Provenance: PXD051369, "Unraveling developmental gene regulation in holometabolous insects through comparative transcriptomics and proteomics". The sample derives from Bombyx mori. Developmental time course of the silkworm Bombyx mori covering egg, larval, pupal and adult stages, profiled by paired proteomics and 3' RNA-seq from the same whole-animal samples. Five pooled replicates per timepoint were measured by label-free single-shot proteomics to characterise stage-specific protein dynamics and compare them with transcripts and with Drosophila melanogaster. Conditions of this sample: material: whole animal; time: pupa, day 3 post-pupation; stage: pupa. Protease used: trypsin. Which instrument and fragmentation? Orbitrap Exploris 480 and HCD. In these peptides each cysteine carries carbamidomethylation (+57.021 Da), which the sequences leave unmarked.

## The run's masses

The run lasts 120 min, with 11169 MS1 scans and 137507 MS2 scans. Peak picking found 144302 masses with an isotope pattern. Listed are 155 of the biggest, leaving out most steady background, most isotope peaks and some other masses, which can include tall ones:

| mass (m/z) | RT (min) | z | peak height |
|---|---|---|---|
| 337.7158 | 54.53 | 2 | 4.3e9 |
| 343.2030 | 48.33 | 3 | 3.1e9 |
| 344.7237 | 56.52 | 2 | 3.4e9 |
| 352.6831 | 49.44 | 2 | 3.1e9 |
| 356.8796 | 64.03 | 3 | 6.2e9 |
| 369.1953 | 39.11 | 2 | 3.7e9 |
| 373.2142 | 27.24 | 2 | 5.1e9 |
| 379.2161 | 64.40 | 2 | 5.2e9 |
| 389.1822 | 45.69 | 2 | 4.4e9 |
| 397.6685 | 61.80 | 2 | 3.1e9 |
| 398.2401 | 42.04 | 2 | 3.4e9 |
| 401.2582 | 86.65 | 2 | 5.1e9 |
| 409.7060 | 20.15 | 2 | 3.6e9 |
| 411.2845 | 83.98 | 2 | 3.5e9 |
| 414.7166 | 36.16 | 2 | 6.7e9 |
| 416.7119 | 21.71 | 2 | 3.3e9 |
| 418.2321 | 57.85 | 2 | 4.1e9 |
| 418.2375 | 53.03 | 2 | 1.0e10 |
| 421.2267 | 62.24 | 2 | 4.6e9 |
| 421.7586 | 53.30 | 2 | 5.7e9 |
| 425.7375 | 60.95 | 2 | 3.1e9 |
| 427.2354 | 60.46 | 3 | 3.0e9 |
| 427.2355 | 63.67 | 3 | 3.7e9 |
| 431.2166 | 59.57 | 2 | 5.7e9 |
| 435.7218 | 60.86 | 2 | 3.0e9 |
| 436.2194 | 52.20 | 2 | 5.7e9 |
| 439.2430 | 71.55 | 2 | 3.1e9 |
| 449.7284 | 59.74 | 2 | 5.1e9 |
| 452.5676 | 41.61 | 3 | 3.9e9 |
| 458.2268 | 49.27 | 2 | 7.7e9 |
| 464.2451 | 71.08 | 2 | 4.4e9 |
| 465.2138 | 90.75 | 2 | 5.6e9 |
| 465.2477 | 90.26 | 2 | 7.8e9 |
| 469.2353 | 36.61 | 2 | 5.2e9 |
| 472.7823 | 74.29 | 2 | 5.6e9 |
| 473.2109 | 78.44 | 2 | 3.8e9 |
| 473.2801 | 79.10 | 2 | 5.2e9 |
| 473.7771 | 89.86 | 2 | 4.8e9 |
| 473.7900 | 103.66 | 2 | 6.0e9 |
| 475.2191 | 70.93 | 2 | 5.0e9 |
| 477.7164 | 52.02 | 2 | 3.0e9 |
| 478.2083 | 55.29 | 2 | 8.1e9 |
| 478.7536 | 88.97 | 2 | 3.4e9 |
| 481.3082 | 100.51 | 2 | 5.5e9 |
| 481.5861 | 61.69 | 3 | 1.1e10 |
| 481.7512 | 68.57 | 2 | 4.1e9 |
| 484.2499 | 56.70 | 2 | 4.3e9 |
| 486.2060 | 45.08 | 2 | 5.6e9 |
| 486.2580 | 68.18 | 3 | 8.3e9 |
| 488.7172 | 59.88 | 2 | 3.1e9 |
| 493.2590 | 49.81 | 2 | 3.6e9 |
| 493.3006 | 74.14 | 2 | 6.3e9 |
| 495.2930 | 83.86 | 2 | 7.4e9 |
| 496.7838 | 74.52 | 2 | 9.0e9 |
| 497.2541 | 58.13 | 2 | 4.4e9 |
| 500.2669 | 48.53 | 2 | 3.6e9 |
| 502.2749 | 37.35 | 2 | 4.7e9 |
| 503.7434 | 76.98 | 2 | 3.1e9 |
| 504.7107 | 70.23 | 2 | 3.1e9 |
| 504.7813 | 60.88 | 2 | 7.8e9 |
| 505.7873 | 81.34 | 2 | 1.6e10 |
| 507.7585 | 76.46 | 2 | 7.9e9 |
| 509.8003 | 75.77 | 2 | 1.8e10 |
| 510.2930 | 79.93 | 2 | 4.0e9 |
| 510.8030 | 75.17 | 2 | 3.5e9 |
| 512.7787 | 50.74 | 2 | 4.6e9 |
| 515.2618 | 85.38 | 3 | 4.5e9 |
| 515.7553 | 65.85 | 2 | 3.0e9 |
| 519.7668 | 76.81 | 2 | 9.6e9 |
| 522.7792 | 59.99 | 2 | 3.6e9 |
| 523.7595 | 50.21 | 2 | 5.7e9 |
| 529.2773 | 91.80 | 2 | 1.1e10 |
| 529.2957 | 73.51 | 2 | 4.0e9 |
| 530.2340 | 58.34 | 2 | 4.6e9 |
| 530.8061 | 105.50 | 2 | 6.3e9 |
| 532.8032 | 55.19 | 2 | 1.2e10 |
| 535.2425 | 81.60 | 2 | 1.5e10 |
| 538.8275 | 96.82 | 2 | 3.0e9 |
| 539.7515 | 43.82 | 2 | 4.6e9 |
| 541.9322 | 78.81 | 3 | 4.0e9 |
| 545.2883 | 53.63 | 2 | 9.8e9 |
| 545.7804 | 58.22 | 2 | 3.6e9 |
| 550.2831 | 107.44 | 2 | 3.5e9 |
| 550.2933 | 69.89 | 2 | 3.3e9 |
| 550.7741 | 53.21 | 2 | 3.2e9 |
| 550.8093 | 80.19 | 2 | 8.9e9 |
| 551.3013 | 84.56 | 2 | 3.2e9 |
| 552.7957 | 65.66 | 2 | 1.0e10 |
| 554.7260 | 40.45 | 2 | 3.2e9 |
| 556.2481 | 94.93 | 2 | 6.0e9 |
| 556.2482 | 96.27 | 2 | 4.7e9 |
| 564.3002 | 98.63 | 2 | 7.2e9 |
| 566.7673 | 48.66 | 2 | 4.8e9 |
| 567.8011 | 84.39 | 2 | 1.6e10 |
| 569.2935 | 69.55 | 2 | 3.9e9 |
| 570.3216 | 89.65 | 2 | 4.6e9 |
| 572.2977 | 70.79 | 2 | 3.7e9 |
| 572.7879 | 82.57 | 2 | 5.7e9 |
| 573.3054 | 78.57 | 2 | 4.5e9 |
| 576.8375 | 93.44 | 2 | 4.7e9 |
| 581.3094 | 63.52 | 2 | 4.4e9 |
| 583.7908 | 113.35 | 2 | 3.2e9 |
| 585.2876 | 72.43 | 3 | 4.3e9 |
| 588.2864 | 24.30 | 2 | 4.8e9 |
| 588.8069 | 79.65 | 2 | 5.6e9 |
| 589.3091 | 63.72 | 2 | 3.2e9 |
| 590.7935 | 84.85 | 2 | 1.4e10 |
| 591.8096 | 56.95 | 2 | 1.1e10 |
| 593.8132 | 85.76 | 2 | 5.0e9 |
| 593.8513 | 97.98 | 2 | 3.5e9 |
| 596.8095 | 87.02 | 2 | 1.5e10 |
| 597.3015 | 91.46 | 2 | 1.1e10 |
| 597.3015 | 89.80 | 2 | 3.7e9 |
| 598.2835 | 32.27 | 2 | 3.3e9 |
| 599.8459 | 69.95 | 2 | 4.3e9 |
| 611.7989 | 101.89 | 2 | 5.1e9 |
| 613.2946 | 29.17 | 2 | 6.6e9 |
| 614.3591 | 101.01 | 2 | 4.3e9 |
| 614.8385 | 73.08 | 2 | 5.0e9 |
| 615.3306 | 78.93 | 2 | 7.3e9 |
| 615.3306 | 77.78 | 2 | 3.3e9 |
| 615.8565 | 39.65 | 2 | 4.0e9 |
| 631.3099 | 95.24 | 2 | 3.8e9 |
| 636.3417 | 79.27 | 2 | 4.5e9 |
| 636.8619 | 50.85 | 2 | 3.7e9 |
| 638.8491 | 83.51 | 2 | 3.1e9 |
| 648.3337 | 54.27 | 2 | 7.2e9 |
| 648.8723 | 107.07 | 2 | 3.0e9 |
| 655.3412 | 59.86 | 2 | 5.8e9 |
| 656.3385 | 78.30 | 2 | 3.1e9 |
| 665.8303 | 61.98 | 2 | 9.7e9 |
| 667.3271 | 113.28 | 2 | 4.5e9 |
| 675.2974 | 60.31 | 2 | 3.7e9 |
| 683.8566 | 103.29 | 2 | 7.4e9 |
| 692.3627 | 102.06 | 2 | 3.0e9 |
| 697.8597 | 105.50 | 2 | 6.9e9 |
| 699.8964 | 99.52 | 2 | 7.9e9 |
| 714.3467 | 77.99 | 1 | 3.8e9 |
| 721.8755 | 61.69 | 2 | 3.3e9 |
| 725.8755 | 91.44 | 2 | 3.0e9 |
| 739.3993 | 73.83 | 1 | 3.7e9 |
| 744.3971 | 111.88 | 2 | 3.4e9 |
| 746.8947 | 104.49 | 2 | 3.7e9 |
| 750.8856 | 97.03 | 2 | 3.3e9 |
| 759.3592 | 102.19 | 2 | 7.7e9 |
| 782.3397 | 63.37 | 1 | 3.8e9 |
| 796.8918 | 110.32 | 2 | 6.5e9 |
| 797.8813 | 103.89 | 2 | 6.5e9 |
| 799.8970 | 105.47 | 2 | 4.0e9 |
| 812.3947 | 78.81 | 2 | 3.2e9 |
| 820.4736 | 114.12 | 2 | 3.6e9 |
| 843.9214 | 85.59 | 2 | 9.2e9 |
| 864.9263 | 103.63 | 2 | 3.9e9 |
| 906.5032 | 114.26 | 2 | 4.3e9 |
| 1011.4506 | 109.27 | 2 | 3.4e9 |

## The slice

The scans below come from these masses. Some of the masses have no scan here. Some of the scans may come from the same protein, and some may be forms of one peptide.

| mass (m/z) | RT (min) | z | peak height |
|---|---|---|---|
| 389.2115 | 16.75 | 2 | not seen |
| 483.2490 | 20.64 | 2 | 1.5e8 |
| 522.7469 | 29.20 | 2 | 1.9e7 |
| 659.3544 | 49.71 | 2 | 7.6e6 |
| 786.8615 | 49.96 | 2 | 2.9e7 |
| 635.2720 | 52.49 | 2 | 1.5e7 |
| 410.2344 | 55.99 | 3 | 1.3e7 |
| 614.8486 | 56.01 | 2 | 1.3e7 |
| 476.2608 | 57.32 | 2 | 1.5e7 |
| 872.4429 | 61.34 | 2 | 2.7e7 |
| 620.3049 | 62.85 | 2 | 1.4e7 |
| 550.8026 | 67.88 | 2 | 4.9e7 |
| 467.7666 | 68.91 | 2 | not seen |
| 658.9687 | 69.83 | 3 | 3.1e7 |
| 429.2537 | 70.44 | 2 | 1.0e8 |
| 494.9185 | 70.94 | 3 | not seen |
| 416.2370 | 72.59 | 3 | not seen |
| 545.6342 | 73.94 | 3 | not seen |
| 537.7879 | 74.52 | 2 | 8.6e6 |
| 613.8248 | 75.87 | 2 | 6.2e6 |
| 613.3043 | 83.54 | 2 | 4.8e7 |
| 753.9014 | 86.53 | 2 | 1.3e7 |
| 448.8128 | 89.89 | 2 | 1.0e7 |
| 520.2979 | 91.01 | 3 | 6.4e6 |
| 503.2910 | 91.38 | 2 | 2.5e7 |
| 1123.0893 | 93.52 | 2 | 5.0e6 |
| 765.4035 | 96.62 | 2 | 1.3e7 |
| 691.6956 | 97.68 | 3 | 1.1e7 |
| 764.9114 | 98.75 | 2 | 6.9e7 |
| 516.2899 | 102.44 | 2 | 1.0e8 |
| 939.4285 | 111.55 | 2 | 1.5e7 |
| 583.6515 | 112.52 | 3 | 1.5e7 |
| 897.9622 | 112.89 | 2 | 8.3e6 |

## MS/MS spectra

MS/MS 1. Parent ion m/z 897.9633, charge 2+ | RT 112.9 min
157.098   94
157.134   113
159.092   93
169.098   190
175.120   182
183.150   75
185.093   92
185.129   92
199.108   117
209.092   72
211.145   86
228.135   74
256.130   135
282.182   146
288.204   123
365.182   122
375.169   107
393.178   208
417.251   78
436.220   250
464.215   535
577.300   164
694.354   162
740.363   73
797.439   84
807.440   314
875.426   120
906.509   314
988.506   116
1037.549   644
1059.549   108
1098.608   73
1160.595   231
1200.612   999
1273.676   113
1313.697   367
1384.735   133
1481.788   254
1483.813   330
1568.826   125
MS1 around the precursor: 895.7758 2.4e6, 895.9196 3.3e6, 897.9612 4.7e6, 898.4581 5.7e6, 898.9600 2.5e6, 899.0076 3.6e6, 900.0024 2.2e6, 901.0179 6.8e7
Sequence: EPSPALYMVLNYELR
ID confidence: very high, 99%
Other candidates: none close
From: Methylosome subunit pICln (101742580, A0A8R2AKJ5)
Matched peaks:
- 157.098: internal-PS-CO
- 157.134: internal-AL-CO
- 169.098: internal-PA
- 175.120: y1
- 185.093: internal-PS
- 185.129: internal-AL
- 199.108: a2
- 209.092: b2-H2O
- 228.135: internal-LN
- 256.130: internal-SPA
- 282.182: internal-PAL
- 288.204: y2
- 393.178: b4-H2O
- 417.251: y3
- 464.215: b5-H2O
- 577.300: b6-H2O
- 694.354: y5
- 740.363: b7-H2O
- 807.440: y6
- 906.509: y7
- 1037.549: y8
- 1200.612: y9
- 1313.697: y10
- 1384.735: y11
- 1481.788: y12
- 1568.826: y13

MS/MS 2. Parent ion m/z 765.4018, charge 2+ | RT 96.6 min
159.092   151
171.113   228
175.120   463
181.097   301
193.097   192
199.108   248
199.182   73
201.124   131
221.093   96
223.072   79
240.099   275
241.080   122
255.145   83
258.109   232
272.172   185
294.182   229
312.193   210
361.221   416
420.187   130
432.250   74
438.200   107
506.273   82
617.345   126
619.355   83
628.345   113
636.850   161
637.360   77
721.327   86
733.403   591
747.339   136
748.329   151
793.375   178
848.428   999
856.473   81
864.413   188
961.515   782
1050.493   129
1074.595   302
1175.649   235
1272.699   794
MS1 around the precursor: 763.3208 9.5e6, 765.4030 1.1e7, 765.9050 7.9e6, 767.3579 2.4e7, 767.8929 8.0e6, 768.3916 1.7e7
Sequence: EQPTLLN[+0.9840]NLSFPR
ID confidence: very high, 98%
Other candidates: none close
From: PX domain-containing protein (A0A8R1WKL5)
Matched peaks:
- 171.113: internal-PT-CO
- 175.120: y1
- 181.097: internal-PT-H2O
- 199.108: internal-PT
- 201.124: internal-LS
- 240.099: b2-H2O
- 241.080: b2-NH3
- 255.145: y2-NH3
- 258.109: b2
- 272.172: y2
- 294.182: internal-PTL-H2O
- 312.193: internal-PTL
- 438.200: b4-H2O
- 506.273: y4
- 619.355: y5
- 628.345: y11-NH3^2
- 636.850: y11^2
- 733.403: y6
- 848.428: y7
- 961.515: y8
- 1074.595: y9
- 1175.649: y10
- 1272.699: y11

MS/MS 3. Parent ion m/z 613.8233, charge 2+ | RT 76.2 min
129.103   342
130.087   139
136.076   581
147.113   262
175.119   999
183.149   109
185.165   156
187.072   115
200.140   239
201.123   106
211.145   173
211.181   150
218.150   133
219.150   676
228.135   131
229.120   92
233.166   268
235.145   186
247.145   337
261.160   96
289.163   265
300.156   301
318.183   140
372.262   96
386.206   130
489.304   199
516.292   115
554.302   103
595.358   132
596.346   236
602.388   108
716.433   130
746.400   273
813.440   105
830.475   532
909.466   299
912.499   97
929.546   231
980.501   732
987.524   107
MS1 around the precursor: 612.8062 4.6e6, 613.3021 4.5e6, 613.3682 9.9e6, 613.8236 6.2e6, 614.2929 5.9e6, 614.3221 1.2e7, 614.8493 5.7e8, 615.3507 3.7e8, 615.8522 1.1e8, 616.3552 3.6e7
Sequence: FVAYMVQVNR
ID confidence: very high, 99%
Other candidates: none close
From: PX domain-containing protein (A0A8R1WKL5)
Matched peaks:
- 136.076: imm Y
- 175.119: y1
- 200.140: internal-VQ-CO
- 219.150: a2
- 228.135: internal-VQ
- 247.145: b2
- 289.163: y2
- 318.183: b3
- 516.292: y4
- 746.400: y6
- 909.466: y7
- 980.501: y8

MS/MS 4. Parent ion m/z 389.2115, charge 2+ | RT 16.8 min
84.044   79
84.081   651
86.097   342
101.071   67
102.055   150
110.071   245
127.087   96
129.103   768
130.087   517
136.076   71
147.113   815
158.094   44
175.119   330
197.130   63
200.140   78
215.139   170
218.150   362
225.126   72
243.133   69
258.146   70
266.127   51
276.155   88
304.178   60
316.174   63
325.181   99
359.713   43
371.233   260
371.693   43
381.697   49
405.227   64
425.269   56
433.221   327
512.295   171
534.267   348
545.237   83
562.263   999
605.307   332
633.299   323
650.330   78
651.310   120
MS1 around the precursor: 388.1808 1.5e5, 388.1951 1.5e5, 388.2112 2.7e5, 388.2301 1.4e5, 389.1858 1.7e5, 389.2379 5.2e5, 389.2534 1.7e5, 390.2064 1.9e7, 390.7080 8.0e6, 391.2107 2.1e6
Sequence: not identified

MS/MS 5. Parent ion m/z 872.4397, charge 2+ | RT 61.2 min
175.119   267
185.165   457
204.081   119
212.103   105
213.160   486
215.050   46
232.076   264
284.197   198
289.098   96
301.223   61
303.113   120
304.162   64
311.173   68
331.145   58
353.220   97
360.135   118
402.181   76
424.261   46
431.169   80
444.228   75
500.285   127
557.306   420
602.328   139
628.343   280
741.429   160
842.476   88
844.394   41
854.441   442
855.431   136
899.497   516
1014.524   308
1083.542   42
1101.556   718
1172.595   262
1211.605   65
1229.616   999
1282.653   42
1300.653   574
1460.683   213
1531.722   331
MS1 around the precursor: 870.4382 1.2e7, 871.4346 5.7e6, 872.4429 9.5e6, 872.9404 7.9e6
Sequence: IVACAGASDGTLAGPVER
ID confidence: very high, 99%
Other candidates: none close
From: PX domain-containing protein (A0A8R1WKL5)
Matched peaks:
- 175.119: y1
- 185.165: a2
- 204.081: internal-AC-CO
- 213.160: b2
- 232.076: internal-AC
- 284.197: b3
- 289.098: internal-CAG
- 303.113: internal-ACA
- 304.162: y2
- 331.145: internal-VAC
- 360.135: internal-ACAG
- 402.181: internal-VACA
- 444.228: b4
- 500.285: y4
- 557.306: y5
- 628.343: y6
- 741.429: y7
- 842.476: y8
- 899.497: y9
- 1014.524: y10
- 1083.542: y11-H2O
- 1101.556: y11
- 1172.595: y12
- 1211.605: y13-H2O
- 1229.616: y13
- 1282.653: y14-H2O
- 1300.653: y14
- 1460.683: y15
- 1531.722: y16

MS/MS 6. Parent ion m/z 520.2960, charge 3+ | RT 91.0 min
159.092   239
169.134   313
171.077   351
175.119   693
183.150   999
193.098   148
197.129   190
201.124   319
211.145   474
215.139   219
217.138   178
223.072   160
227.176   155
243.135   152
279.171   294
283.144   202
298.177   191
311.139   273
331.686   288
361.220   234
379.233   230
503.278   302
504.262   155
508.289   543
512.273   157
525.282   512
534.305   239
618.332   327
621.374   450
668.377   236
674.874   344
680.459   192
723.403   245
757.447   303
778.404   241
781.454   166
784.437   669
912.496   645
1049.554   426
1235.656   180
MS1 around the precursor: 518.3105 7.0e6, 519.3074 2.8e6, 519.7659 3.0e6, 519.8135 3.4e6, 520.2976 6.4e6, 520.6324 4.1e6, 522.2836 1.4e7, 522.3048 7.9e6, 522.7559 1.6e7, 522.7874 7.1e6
Sequence: IPLSVHQYLFSVR
ID confidence: very high, 99%
Other candidates: none close
From: NudC domain-containing protein 1 (A0A8R2AMK7)
Matched peaks:
- 175.119: y1
- 183.150: a2
- 201.124: internal-LS
- 211.145: b2
- 298.177: internal-PLS
- 361.220: y3
- 508.289: y4
- 525.282: y8^2
- 534.305: internal-PLSVH
- 618.332: y10^2
- 621.374: y5
- 674.874: y11^2
- 723.403: y12^2
- 784.437: y6
- 912.496: y7
- 1049.554: y8
- 1235.656: y10

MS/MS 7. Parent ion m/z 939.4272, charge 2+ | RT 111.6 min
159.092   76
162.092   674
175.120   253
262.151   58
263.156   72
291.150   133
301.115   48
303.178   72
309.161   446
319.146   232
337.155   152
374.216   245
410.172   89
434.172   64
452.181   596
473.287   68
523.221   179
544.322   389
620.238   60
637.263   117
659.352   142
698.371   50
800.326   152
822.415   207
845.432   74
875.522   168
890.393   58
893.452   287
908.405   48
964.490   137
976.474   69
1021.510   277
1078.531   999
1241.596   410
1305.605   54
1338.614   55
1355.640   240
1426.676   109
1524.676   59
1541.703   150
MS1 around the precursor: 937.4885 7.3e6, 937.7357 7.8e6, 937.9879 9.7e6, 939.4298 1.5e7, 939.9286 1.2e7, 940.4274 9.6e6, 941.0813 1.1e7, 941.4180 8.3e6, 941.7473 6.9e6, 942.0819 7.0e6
Sequence: no reliable match

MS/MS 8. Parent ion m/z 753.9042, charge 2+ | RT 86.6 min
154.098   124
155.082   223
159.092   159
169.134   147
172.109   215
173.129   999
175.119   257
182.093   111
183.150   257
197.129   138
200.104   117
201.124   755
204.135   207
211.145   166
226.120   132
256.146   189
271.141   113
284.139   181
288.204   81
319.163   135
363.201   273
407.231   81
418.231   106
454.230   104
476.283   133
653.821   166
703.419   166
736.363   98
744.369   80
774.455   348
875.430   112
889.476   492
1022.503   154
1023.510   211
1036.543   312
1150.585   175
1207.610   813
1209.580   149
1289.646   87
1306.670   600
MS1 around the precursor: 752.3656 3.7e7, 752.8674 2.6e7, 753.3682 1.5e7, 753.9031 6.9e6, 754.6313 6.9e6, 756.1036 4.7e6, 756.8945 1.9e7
Sequence: TVVGNFDANLISTR
ID confidence: high, 90%
Other candidates: none close
From: PX domain-containing protein (A0A8R1WKL5)
Matched peaks:
- 173.129: a2
- 175.119: y1
- 201.124: b2
- 271.141: internal-VGN
- 363.201: y3
- 454.230: b5-NH3
- 476.283: y4
- 703.419: y6
- 774.455: y7
- 889.476: y8
- 1036.543: y9
- 1150.585: y10
- 1207.610: y11
- 1289.646: y12-NH3
- 1306.670: y12

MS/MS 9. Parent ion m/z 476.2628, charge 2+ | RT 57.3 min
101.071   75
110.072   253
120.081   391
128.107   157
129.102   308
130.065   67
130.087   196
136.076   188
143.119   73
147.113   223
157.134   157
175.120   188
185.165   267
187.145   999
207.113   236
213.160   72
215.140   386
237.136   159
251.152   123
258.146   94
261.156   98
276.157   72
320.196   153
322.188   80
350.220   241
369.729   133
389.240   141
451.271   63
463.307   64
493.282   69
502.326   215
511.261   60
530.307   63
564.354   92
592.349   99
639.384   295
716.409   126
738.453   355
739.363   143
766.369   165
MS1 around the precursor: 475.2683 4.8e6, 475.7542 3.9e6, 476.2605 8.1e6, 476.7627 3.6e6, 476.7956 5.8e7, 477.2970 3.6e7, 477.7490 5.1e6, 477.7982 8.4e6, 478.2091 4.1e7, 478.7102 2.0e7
Sequence: VLDLSYNK
ID confidence: high, 95%
Other candidates: VLDISYNK (very low, 5%)
Leucine and isoleucine cannot be told apart here.
From: Leucine-rich transmembrane protein (A0A8R1WN62)
Matched peaks (first sequence):
- 129.102: y1-H2O
- 130.087: y1-NH3
- 136.076: imm Y
- 147.113: y1
- 185.165: a2
- 213.160: b2
- 261.156: y2
- 739.363: y6
Probable co-eluting peptide: TLVHLLEK (2+), giving b2 215.140, y2 276.157, y3 389.240, b4 451.271, y4 502.326, b5 564.354, y5 639.384, y6 738.453

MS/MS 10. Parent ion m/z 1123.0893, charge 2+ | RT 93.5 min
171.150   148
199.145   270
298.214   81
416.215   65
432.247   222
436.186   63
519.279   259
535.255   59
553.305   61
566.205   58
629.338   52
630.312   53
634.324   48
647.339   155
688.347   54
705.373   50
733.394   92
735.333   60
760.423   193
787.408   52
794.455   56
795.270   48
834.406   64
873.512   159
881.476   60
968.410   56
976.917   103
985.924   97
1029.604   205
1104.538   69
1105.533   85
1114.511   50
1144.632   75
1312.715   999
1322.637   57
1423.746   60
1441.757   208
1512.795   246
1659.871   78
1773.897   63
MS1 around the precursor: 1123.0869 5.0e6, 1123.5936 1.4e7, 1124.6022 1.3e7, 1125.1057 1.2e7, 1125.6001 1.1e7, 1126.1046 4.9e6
Sequence: VVVSSNFAEPADGVLLQSPSTK
ID confidence: very high, 99%
Other candidates: none close
From: Methylosome subunit pICln (101742580, A0A8R2AKJ5)
Matched peaks:
- 171.150: a2
- 199.145: b2
- 298.214: b3
- 432.247: y4
- 436.186: internal-SSNF
- 519.279: y5
- 630.312: y6-NH3
- 647.339: y6
- 733.394: b7
- 760.423: y7
- 787.408: b8-NH3
- 873.512: y8
- 1029.604: y10
- 1144.632: y11
- 1312.715: y13
- 1423.746: y14-H2O
- 1441.757: y14
- 1512.795: y15
- 1659.871: y16
- 1773.897: y17

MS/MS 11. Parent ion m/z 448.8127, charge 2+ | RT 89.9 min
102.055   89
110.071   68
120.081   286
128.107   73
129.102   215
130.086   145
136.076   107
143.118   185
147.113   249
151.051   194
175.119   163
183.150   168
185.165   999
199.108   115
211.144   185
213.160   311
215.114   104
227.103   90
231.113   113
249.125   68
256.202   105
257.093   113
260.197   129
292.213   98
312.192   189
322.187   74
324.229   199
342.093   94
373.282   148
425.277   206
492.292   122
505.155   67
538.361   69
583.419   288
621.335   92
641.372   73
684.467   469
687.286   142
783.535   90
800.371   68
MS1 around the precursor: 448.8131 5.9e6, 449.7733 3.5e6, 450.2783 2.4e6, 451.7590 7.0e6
Sequence: LVTPLLLK
ID confidence: high, 85%
Other candidates: LVTPILLK (very low, 15%)
Leucine and isoleucine cannot be told apart here.
From: Myogenesis-regulating glycosidase (A0A8R2R843)
Matched peaks (first sequence):
- 129.102: y1-H2O
- 130.086: y1-NH3
- 147.113: y1
- 183.150: internal-PL-CO
- 185.165: a2
- 199.108: internal-TP
- 211.144: internal-PL
- 213.160: b2
- 260.197: y2
- 292.213: y5^2
- 312.192: internal-TPL
- 324.229: internal-PLL
- 373.282: y3
- 425.277: internal-TPLL
- 583.419: y5
- 684.467: y6
- 783.535: y7

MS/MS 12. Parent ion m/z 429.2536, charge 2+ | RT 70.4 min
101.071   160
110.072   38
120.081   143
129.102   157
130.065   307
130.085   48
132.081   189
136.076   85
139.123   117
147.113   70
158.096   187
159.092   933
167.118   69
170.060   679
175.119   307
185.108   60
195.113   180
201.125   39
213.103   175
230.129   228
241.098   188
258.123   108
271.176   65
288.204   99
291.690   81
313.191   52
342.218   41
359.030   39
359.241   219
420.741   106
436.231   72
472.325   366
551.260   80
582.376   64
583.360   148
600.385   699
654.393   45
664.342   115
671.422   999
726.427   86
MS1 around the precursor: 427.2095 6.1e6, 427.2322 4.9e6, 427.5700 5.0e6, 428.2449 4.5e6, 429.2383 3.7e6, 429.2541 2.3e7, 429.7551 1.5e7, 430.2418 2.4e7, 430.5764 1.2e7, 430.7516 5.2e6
Sequence: WAQLALR
ID confidence: very high, 99%
Other candidates: none close
From: PX domain-containing protein (A0A8R1WKL5)
Matched peaks:
- 101.071: imm Q
- 159.092: imm W
- 175.119: y1
- 230.129: a2
- 258.123: b2
- 271.176: y2-NH3
- 288.204: y2
- 342.218: y3-NH3
- 359.241: y3
- 420.741: precursor-NH3^2
- 472.325: y4
- 583.360: y5-NH3
- 600.385: y5
- 654.393: y6-NH3
- 671.422: y6

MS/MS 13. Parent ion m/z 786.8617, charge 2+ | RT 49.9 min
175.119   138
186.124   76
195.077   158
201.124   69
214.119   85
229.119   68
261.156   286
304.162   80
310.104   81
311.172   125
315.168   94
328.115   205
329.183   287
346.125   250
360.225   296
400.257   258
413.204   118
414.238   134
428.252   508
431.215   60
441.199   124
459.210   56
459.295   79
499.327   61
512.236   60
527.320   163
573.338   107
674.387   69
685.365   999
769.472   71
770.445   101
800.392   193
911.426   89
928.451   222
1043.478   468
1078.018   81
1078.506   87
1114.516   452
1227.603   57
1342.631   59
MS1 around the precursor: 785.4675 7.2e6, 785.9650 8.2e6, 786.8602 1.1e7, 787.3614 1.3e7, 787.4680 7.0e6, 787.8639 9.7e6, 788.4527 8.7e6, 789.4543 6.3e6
Sequence: ETDLADQDPANVER
ID confidence: very high, 99%
Other candidates: none close
From: PX domain-containing protein (A0A8R1WKL5)
Matched peaks:
- 175.119: y1
- 186.124: internal-NV-CO
- 201.124: internal-DL-CO
- 214.119: internal-NV
- 229.119: internal-DL
- 304.162: y2
- 328.115: b3-H2O
- 346.125: b3
- 431.215: a4
- 441.199: b4-H2O
- 459.210: b4
- 512.236: b5-H2O
- 685.365: y6
- 800.392: y7
- 911.426: y8-NH3
- 928.451: y8
- 1043.478: y9
- 1114.516: y10
- 1227.603: y11
- 1342.631: y12

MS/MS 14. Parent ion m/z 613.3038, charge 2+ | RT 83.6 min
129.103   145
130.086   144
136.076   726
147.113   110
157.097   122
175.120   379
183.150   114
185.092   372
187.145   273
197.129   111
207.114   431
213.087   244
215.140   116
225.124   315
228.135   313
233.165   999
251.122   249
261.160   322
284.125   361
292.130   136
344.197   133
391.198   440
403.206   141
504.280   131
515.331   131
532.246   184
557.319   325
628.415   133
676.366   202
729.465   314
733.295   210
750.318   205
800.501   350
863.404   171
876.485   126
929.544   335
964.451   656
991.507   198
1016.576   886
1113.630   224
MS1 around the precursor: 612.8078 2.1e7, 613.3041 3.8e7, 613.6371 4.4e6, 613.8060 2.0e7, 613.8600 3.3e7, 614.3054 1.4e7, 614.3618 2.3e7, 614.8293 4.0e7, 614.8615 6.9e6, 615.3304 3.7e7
Sequence: SFDSLTADLTR
ID confidence: high, 90%
Other candidates: none close
From: non-specific serine/threonine protein kinase (A0A8R2GAR9)
Matched peaks:
- 175.120: y1
- 207.114: a2
- 504.280: y4
- 532.246: b5-H2O
- 676.366: y6
- 876.485: y8
- 991.507: y9
Probable co-eluting peptide: IPSEATLINIR (2+), giving y4 515.331, y5 628.415, y6 729.465, y7 800.501, y8 929.544, y9 1016.576, y10 1113.630

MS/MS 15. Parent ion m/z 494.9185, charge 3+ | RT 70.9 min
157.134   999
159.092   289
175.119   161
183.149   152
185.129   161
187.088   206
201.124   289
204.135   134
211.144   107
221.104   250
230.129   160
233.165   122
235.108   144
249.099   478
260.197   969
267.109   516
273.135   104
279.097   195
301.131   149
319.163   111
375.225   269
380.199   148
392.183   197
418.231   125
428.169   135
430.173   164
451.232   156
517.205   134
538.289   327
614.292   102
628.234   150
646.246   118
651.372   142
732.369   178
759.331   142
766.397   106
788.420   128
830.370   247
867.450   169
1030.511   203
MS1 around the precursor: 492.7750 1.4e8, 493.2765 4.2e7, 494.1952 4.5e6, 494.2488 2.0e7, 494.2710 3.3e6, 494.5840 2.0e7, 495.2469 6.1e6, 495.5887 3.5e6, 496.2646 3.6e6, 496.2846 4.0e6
Sequence: no confident match
Part of the spectrum fits: ALEHYTDLYDIK (3+), giving b2 185.129, y2 260.197, y3 375.225, b4 451.232, y4 538.289, b5 614.292, y5 651.372, y6 766.397, b7 830.370, y7 867.450, y8 1030.511

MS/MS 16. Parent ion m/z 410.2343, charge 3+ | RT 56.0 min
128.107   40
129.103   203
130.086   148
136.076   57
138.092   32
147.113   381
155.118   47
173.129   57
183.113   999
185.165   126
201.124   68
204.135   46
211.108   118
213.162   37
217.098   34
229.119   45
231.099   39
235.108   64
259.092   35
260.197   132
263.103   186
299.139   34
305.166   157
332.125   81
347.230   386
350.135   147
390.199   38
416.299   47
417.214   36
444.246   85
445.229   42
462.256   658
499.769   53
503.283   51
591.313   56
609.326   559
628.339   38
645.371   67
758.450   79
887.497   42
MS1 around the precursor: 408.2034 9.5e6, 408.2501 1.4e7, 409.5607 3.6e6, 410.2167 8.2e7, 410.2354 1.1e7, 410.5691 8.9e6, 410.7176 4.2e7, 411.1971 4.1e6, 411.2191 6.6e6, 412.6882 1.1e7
Sequence: LVEELNDLRK
ID confidence: moderate, 75%
Other candidates: VIEEEVNRLK (very low, 20%)
More than one peptide fits the precursor and some of the fragments.
From: PX domain-containing protein (A0A8R1WKL5), if the peptide is right
Matched peaks (first sequence):
- 129.103: y1-H2O
- 130.086: y1-NH3
- 147.113: y1
- 185.165: a2
- 213.162: b2
- 416.299: y3
- 444.246: y7^2
- 499.769: y8-H2O^2
- 628.339: y5-NH3
- 645.371: y5
- 758.450: y6
- 887.497: y7

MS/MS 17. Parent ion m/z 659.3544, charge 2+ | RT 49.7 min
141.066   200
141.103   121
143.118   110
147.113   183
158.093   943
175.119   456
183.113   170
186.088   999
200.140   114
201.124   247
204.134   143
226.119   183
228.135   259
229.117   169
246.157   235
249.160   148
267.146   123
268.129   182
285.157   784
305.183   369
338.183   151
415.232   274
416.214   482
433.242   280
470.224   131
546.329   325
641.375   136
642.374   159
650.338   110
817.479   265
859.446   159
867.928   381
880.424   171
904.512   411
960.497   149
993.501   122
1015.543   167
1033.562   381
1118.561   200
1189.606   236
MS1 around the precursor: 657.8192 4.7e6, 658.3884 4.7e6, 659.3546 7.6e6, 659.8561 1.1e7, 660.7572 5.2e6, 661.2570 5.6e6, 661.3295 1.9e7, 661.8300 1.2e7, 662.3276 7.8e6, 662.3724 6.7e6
Sequence: KASATGWGVVDAR
ID confidence: high, 90%
Other candidates: none close
From: Serine protease 7 (733125, Q1HPQ6)
Matched peaks:
- 158.093: y1-NH3
- 175.119: y1
- 183.113: b2-NH3
- 200.140: b2
- 246.157: y2
- 650.338: precursor-H2O^2
- 859.446: y8
- 960.497: y9
- 1118.561: y11
- 1189.606: y12

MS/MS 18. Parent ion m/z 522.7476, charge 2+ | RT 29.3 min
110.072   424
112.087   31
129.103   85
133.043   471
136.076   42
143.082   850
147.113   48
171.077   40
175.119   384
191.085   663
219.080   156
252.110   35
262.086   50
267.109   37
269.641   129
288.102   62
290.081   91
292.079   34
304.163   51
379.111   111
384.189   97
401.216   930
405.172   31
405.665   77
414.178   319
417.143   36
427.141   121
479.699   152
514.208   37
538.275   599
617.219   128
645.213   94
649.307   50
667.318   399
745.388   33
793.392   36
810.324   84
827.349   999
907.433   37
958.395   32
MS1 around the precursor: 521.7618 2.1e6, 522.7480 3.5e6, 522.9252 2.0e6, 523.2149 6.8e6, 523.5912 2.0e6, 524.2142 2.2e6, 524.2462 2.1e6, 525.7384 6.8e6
Sequence: HNSPGDYVR
ID confidence: high, 90%
Other candidates: none close
From: Histone deacetylase complex subunit SAP18 (A0A8R1WHE9)
Matched peaks:
- 110.072: imm H
- 112.087: imm R-NH3
- 136.076: imm Y
- 175.119: y1
- 252.110: b2
- 793.392: y7
- 907.433: y8

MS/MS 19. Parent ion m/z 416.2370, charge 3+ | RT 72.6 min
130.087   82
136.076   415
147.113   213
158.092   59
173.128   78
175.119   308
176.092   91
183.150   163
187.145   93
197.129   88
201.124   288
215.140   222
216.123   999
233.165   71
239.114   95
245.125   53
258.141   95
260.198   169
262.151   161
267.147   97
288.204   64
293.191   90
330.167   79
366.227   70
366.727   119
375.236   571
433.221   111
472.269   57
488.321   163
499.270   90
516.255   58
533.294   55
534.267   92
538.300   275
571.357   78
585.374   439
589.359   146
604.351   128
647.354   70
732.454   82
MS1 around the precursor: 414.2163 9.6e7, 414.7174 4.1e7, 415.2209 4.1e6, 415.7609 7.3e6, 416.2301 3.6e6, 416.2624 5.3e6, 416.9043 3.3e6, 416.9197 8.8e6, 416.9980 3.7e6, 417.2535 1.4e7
Sequence: FLHTPLYLSR
ID confidence: very high, 99%
Other candidates: none close
From: Leucine-rich transmembrane protein (A0A8R1WN62)
Matched peaks:
- 136.076: imm Y
- 158.092: y1-NH3
- 175.119: y1
- 233.165: a2
- 245.125: y2-NH3
- 262.151: y2
- 375.236: y3
- 499.270: b4
- 538.300: y4

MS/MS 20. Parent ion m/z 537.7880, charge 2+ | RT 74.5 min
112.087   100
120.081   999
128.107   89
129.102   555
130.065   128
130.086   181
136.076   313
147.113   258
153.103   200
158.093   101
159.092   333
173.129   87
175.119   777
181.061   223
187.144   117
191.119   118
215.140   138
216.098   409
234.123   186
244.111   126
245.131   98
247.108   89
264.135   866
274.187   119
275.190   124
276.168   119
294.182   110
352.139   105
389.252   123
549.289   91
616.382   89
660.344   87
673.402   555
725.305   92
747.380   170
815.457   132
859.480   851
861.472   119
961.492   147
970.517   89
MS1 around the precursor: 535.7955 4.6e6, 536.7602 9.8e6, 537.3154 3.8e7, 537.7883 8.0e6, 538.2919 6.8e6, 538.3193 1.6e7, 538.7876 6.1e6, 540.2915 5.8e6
Sequence: SQWGNLLTR
ID confidence: very high, 99%
Other candidates: none close
From: Myogenesis-regulating glycosidase (A0A8R2R843)
Matched peaks:
- 112.087: imm R-NH3
- 158.093: y1-NH3
- 159.092: imm W
- 175.119: y1
- 216.098: b2
- 276.168: y2
- 389.252: y3
- 616.382: y5
- 673.402: y6
- 859.480: y7
- 970.517: y8-NH3

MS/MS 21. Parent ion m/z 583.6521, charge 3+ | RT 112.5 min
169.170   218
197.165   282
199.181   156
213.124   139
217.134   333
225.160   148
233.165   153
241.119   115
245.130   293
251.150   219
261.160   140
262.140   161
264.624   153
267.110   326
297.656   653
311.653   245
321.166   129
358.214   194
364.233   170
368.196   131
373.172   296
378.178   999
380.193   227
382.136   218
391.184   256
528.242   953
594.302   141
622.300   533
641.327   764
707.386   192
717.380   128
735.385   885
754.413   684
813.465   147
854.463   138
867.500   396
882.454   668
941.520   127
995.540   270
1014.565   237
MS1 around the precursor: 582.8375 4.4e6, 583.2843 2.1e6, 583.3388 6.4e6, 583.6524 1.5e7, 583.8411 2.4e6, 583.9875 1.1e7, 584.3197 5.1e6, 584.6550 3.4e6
Sequence: NIVYRYVSLLSEHR
ID confidence: low, 45%
Other candidates: none close
From: Calponin-homology (CH) domain-containing protein (A0A8R2M113), if the peptide is right
Matched peaks:
- 264.624: y4^2
- 321.166: y5^2
- 528.242: y4
- 641.327: y5
- 754.413: y6
- 995.540: b8

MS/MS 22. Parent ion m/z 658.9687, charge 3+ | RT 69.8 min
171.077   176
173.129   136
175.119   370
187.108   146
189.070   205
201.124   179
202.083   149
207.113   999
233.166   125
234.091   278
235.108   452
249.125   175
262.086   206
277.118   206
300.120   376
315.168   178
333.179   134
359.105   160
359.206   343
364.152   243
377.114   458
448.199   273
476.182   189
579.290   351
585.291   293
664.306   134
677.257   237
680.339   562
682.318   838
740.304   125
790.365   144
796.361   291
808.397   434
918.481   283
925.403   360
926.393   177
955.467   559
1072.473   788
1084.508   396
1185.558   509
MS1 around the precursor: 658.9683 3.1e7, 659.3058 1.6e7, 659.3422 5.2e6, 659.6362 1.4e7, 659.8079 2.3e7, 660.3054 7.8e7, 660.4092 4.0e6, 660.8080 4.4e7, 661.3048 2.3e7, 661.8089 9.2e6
Sequence: unidentified

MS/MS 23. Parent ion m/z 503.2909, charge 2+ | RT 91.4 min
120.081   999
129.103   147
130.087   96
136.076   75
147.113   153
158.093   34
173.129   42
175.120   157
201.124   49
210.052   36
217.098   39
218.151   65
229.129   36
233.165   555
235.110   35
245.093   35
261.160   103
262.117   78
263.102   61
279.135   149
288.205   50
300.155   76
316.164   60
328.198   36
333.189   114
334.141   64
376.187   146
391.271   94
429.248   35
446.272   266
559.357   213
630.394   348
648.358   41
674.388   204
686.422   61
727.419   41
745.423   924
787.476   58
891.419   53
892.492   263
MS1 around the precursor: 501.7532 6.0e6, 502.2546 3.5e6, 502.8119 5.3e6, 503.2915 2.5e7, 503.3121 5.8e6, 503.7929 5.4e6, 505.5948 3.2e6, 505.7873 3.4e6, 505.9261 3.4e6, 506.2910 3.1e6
Sequence: LFDAILSAR
ID confidence: very high, 99%
Other candidates: none close
From: non-specific serine/threonine protein kinase (A0A8R2GAR9)
Matched peaks:
- 120.081: imm F
- 158.093: y1-NH3
- 173.129: internal-LS-CO
- 175.120: y1
- 201.124: internal-LS
- 229.129: y2-NH3
- 233.165: a2
- 235.110: internal-FD-CO
- 261.160: b2
- 263.102: internal-FD
- 300.155: internal-DAI
- 316.164: y3-NH3
- 333.189: y3
- 334.141: internal-FDA
- 376.187: b3
- 429.248: y4-NH3
- 446.272: y4
- 559.357: y5
- 630.394: y6
- 745.423: y7
- 892.492: y8

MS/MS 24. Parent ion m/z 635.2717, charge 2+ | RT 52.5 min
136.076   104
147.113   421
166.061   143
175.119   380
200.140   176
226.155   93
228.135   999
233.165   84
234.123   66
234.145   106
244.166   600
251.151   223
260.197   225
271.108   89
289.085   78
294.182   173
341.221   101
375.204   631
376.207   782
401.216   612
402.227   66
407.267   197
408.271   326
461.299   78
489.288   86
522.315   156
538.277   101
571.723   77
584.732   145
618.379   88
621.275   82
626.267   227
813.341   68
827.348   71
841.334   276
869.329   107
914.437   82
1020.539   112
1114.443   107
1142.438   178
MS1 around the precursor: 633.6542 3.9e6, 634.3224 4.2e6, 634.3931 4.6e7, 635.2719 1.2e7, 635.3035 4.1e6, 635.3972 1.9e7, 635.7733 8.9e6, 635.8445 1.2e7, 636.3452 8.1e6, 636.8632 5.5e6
Sequence: none found

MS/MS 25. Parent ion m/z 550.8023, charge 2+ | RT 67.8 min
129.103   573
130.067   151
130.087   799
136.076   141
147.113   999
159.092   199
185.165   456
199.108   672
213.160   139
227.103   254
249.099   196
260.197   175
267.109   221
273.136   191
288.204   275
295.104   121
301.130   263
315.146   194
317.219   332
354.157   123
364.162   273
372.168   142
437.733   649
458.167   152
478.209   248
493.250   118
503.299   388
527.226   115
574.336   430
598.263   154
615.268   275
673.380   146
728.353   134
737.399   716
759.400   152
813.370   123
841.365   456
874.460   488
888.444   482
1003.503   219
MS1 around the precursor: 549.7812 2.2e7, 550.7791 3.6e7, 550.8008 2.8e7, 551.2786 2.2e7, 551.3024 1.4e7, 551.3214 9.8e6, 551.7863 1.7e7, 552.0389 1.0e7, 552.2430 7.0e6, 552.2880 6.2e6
Sequence: LVEELNDLR
ID confidence: high, 90%
Other candidates: none close
From: PX domain-containing protein (A0A8R1WKL5)
Matched peaks:
- 185.165: a2
- 213.160: b2
- 288.204: y2
- 759.400: y6
- 888.444: y7

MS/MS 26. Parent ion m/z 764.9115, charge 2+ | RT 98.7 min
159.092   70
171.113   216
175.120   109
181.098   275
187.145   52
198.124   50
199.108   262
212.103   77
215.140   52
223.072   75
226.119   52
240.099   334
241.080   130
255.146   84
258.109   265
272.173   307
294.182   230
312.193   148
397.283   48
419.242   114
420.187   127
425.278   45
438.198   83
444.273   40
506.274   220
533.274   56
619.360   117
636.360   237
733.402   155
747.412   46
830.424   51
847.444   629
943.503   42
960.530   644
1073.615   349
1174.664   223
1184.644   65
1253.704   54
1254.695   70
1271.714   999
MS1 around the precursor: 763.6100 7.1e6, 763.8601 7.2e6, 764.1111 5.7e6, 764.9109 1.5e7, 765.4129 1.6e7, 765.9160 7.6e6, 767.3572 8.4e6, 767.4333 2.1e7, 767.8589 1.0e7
Compared with scan 2, the neutral mass is about 0.98 Da lighter. The peaks in common include scan 2's b2, y1, y2, y4, y5 and y6. Shifted by that mass: that scan's y7 to 847.444, y8 to 960.530, y9 to 1073.615, y10 to 1174.664, y11 to 1271.714.
Sequence: EQPTLLNNLSFPR
ID confidence: very high, 99%
Other candidates: none close
From: PX domain-containing protein (A0A8R1WKL5)
Matched peaks:
- 171.113: internal-PT-CO
- 175.120: y1
- 181.098: internal-PT-H2O
- 187.145: internal-TL-CO
- 198.124: internal-QP-CO
- 199.108: internal-PT
- 215.140: internal-TL
- 226.119: internal-QP
- 240.099: b2-H2O
- 241.080: b2-NH3
- 255.146: y2-NH3
- 258.109: b2
- 272.173: y2
- 294.182: internal-PTL-H2O
- 312.193: internal-PTL
- 419.242: y3
- 425.278: internal-PTLL
- 438.198: b4-H2O
- 506.274: y4
- 619.360: y5
- 636.360: y11^2
- 733.402: y6
- 830.424: y7-NH3
- 847.444: y7
- 943.503: y8-NH3
- 960.530: y8
- 1073.615: y9
- 1174.664: y10
- 1253.704: y11-H2O
- 1254.695: y11-NH3
- 1271.714: y11

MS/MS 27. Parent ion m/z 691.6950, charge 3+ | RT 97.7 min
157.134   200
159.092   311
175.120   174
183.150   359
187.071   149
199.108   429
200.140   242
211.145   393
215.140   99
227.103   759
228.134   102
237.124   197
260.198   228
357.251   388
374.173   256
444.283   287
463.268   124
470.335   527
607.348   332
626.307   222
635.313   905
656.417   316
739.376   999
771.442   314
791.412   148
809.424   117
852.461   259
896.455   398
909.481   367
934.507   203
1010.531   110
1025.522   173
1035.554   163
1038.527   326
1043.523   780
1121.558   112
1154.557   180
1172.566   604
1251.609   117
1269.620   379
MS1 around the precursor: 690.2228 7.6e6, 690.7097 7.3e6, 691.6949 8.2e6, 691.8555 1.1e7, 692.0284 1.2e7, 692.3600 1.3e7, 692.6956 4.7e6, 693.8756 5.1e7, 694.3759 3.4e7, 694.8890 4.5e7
Sequence: ALARPDDIGETYDWPLIK
ID confidence: very high, 98%
Other candidates: none close
From: Leucine-rich transmembrane protein (A0A8R1WN62)
Matched peaks:
- 157.134: a2
- 159.092: imm W
- 260.198: y2
- 470.335: y4
- 656.417: y5
- 739.376: b7
- 771.442: y6
- 852.461: b8
- 909.481: b9
- 934.507: y7
- 1010.531: a10
- 1035.554: y8
- 1038.527: b10
- 1121.558: b11-H2O

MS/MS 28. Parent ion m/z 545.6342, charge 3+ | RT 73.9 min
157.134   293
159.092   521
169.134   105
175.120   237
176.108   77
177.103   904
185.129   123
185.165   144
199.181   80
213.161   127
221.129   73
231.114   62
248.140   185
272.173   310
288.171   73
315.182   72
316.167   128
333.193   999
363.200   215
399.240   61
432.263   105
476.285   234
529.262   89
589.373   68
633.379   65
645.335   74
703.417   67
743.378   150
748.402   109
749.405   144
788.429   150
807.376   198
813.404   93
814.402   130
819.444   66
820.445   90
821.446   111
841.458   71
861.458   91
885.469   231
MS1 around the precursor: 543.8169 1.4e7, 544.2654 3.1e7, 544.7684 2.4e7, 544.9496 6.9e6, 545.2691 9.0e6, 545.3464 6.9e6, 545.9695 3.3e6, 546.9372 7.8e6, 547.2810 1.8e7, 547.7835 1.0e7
Compared with scan 8, this peptide measures about 128.09 Da heavier. Shared peaks include scan 8's y1, y3, y4 and y6.
Sequence: KTVVGNFDANLISTR
ID confidence: high, 90%
Other candidates: none close
From: PX domain-containing protein (A0A8R1WKL5)
Matched peaks:
- 175.120: y1
- 363.200: y3
- 476.285: y4
- 589.373: y5
- 645.335: y12-NH3^2
- 703.417: y6
- 861.458: b8

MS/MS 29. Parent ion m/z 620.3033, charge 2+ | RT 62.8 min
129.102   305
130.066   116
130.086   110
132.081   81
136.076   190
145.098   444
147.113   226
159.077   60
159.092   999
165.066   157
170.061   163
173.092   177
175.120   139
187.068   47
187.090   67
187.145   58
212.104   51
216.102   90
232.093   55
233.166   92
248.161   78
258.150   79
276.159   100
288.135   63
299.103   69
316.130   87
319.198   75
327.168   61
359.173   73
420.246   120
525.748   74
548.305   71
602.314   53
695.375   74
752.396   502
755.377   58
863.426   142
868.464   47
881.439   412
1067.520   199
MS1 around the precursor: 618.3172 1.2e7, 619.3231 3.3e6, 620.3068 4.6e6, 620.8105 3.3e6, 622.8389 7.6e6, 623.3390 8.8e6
Sequence: TAWEGFQTATK
ID confidence: very high, 99%
Other candidates: none close
From: allantoinase (101743020, A0A8R2C5D9)
Matched peaks:
- 129.102: y1-H2O
- 130.086: y1-NH3
- 145.098: a2
- 147.113: y1
- 159.092: imm W
- 173.092: b2
- 248.161: y2
- 288.135: internal-WE-CO
- 316.130: internal-WE
- 319.198: y3
- 359.173: b3
- 420.246: y4
- 525.748: y9-NH3^2
- 548.305: y5
- 695.375: y6
- 752.396: y7
- 863.426: y8-H2O
- 881.439: y8
- 1067.520: y9

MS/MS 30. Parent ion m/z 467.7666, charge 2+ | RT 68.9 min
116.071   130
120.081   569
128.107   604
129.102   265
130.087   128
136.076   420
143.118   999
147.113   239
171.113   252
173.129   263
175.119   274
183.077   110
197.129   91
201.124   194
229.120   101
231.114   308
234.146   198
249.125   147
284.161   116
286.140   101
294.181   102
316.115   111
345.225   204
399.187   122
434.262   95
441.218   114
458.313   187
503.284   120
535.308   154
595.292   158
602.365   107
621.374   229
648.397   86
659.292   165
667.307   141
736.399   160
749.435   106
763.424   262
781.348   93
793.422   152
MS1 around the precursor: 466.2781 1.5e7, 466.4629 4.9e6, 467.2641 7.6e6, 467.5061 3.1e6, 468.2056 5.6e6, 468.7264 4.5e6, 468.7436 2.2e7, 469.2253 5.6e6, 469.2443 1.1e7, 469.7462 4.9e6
Sequence: GLDLTSISK with an M+1 precursor
ID confidence: very high, 99%
Other candidates: none close
From: allantoinase (101743020, A0A8R2C5D9)
Matched peaks:
- 129.102: y1-H2O
- 130.087: y1-NH3
- 143.118: a2
- 147.113: y1
- 171.113: b2
- 234.146: y2
- 286.140: b3
- 434.262: y4
- 535.308: y5
- 648.397: y6
- 763.424: y7

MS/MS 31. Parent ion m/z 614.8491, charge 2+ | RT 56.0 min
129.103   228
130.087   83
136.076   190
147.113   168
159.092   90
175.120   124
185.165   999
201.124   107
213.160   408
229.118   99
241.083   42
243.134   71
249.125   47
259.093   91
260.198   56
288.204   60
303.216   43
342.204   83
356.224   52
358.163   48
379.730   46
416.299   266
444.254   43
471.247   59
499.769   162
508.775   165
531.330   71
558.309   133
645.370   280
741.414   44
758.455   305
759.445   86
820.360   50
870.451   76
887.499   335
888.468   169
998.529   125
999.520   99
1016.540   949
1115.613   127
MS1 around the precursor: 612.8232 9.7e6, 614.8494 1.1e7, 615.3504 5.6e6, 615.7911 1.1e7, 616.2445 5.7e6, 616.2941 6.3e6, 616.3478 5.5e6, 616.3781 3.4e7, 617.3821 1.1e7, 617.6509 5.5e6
Against scan 25, the neutral mass is about 128.09 Da heavier. The peaks in common include scan 25's b2. Shifted by that mass: scan 25's y2 to 416.299 (y3 here), y6 to 887.499 (y7 here), y7 to 1016.540 (y8 here).
Sequence: LVEELNDLRK
ID confidence: very high, 99%
Other candidates: none close
From: PX domain-containing protein (A0A8R1WKL5)
Matched peaks:
- 129.103: y1-H2O
- 130.087: y1-NH3
- 147.113: y1
- 185.165: a2
- 201.124: internal-VE-CO
- 213.160: b2
- 229.118: internal-VE
- 241.083: internal-EE-H2O
- 243.134: internal-EL
- 259.093: internal-EE
- 303.216: y2
- 342.204: b3
- 358.163: internal-VEE
- 379.730: y6^2
- 416.299: y3
- 444.254: y7^2
- 471.247: b4
- 499.769: y8-H2O^2
- 508.775: y8^2
- 531.330: y4
- 558.309: y9^2
- 645.370: y5
- 758.455: y6
- 887.499: y7
- 998.529: y8-H2O
- 999.520: y8-NH3
- 1016.540: y8
- 1115.613: y9

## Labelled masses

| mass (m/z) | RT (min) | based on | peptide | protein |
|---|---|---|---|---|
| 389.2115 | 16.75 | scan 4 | unknown | - |
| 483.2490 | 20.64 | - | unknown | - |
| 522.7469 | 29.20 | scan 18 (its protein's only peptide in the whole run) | HNSPGDYVR | Histone deacetylase complex subunit SAP18 (A0A8R1WHE9) (rests on one peptide) |
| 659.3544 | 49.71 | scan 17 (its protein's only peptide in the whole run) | KASATGWGVVDAR | Serine protease 7 (Q1HPQ6) (rests on one peptide) |
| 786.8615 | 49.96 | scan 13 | ETDLADQDPANVER | PX domain-containing protein (A0A8R1WKL5) |
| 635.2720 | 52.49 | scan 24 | unknown | - |
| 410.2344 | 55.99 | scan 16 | LVEELNDLRK (uncertain) | PX domain-containing protein (A0A8R1WKL5), if the peptide is right |
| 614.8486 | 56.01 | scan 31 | LVEELNDLRK | PX domain-containing protein (A0A8R1WKL5) |
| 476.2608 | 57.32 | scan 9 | VLDLSYNK | Leucine-rich transmembrane protein (A0A8R1WN62) |
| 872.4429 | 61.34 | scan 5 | IVACAGASDGTLAGPVER | PX domain-containing protein (A0A8R1WKL5) |
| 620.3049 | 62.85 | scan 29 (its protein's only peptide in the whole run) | TAWEGFQTATK | allantoinase (A0A8R2C5D9) (rests on one peptide) |
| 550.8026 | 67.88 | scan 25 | LVEELNDLR | PX domain-containing protein (A0A8R1WKL5) |
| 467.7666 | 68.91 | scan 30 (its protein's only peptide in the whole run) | GLDLTSISK with an M+1 precursor | allantoinase (A0A8R2C5D9) (rests on one peptide) |
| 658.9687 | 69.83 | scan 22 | unknown | - |
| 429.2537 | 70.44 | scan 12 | WAQLALR | PX domain-containing protein (A0A8R1WKL5) |
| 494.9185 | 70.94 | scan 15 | unknown | - |
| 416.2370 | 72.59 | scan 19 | FLHTPLYLSR | Leucine-rich transmembrane protein (A0A8R1WN62) |
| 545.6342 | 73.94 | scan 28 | KTVVGNFDANLISTR | PX domain-containing protein (A0A8R1WKL5) |
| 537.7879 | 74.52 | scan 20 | SQWGNLLTR | Myogenesis-regulating glycosidase (A0A8R2R843) |
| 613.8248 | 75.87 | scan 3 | FVAYMVQVNR | PX domain-containing protein (A0A8R1WKL5) |
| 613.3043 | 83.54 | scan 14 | SFDSLTADLTR | non-specific serine/threonine protein kinase (A0A8R2GAR9) |
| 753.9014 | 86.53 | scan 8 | TVVGNFDANLISTR | PX domain-containing protein (A0A8R1WKL5) |
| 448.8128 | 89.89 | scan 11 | LVTPLLLK | Myogenesis-regulating glycosidase (A0A8R2R843) |
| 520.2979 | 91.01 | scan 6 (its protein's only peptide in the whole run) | IPLSVHQYLFSVR | NudC domain-containing protein 1 (A0A8R2AMK7) (rests on one peptide) |
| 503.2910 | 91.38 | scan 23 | LFDAILSAR | non-specific serine/threonine protein kinase (A0A8R2GAR9) |
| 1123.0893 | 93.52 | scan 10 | VVVSSNFAEPADGVLLQSPSTK | Methylosome subunit pICln (A0A8R2AKJ5) |
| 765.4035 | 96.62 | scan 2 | EQPTLLN[+0.9840]NLSFPR | PX domain-containing protein (A0A8R1WKL5) |
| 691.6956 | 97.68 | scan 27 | ALARPDDIGETYDWPLIK | Leucine-rich transmembrane protein (A0A8R1WN62) |
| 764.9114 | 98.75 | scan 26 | EQPTLLNNLSFPR | PX domain-containing protein (A0A8R1WKL5) |
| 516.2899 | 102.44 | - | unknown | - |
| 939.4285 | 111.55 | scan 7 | unknown | - |
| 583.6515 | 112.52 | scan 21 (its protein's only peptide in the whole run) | NIVYRYVSLLSEHR (only a guess) | Calponin-homology (CH) domain-containing protein (A0A8R2M113), if the peptide is right (rests on one peptide) |
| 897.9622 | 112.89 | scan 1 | EPSPALYMVLNYELR | Methylosome subunit pICln (A0A8R2AKJ5) |

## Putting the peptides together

- Scans 1 and 10: 2 peptides of Methylosome subunit pICln (101742580, A0A8R2AKJ5). These scans cover residues 2-23 and 74-88 of its 201 residues.
- Scans 2, 3, 5, 8, 12, 13, 25, 26, 28 and 31: 9 peptides of PX domain-containing protein (A0A8R1WKL5). These scans cover residues 21-44, 59-86, 162-186 and 221-230 of its 251 residues. Scan 16 may belong here too.
- Scans 9, 19 and 27: 3 peptides of Leucine-rich transmembrane protein (A0A8R1WN62). These scans cover residues 124-131, 225-234 and 327-344 of its 496 residues.
- Scans 11 and 20: 2 peptides of Myogenesis-regulating glycosidase (A0A8R2R843). These scans cover residues 431-439 and 852-859 of its 957 residues.
- Scans 14 and 23: 2 peptides of non-specific serine/threonine protein kinase (A0A8R2GAR9). These scans cover residues 74-84 and 555-563 of its 624 residues.
- Scans 29 and 30: 2 peptides of allantoinase (101743020, A0A8R2C5D9). These scans cover residues 79-89 and 370-378 of its 468 residues.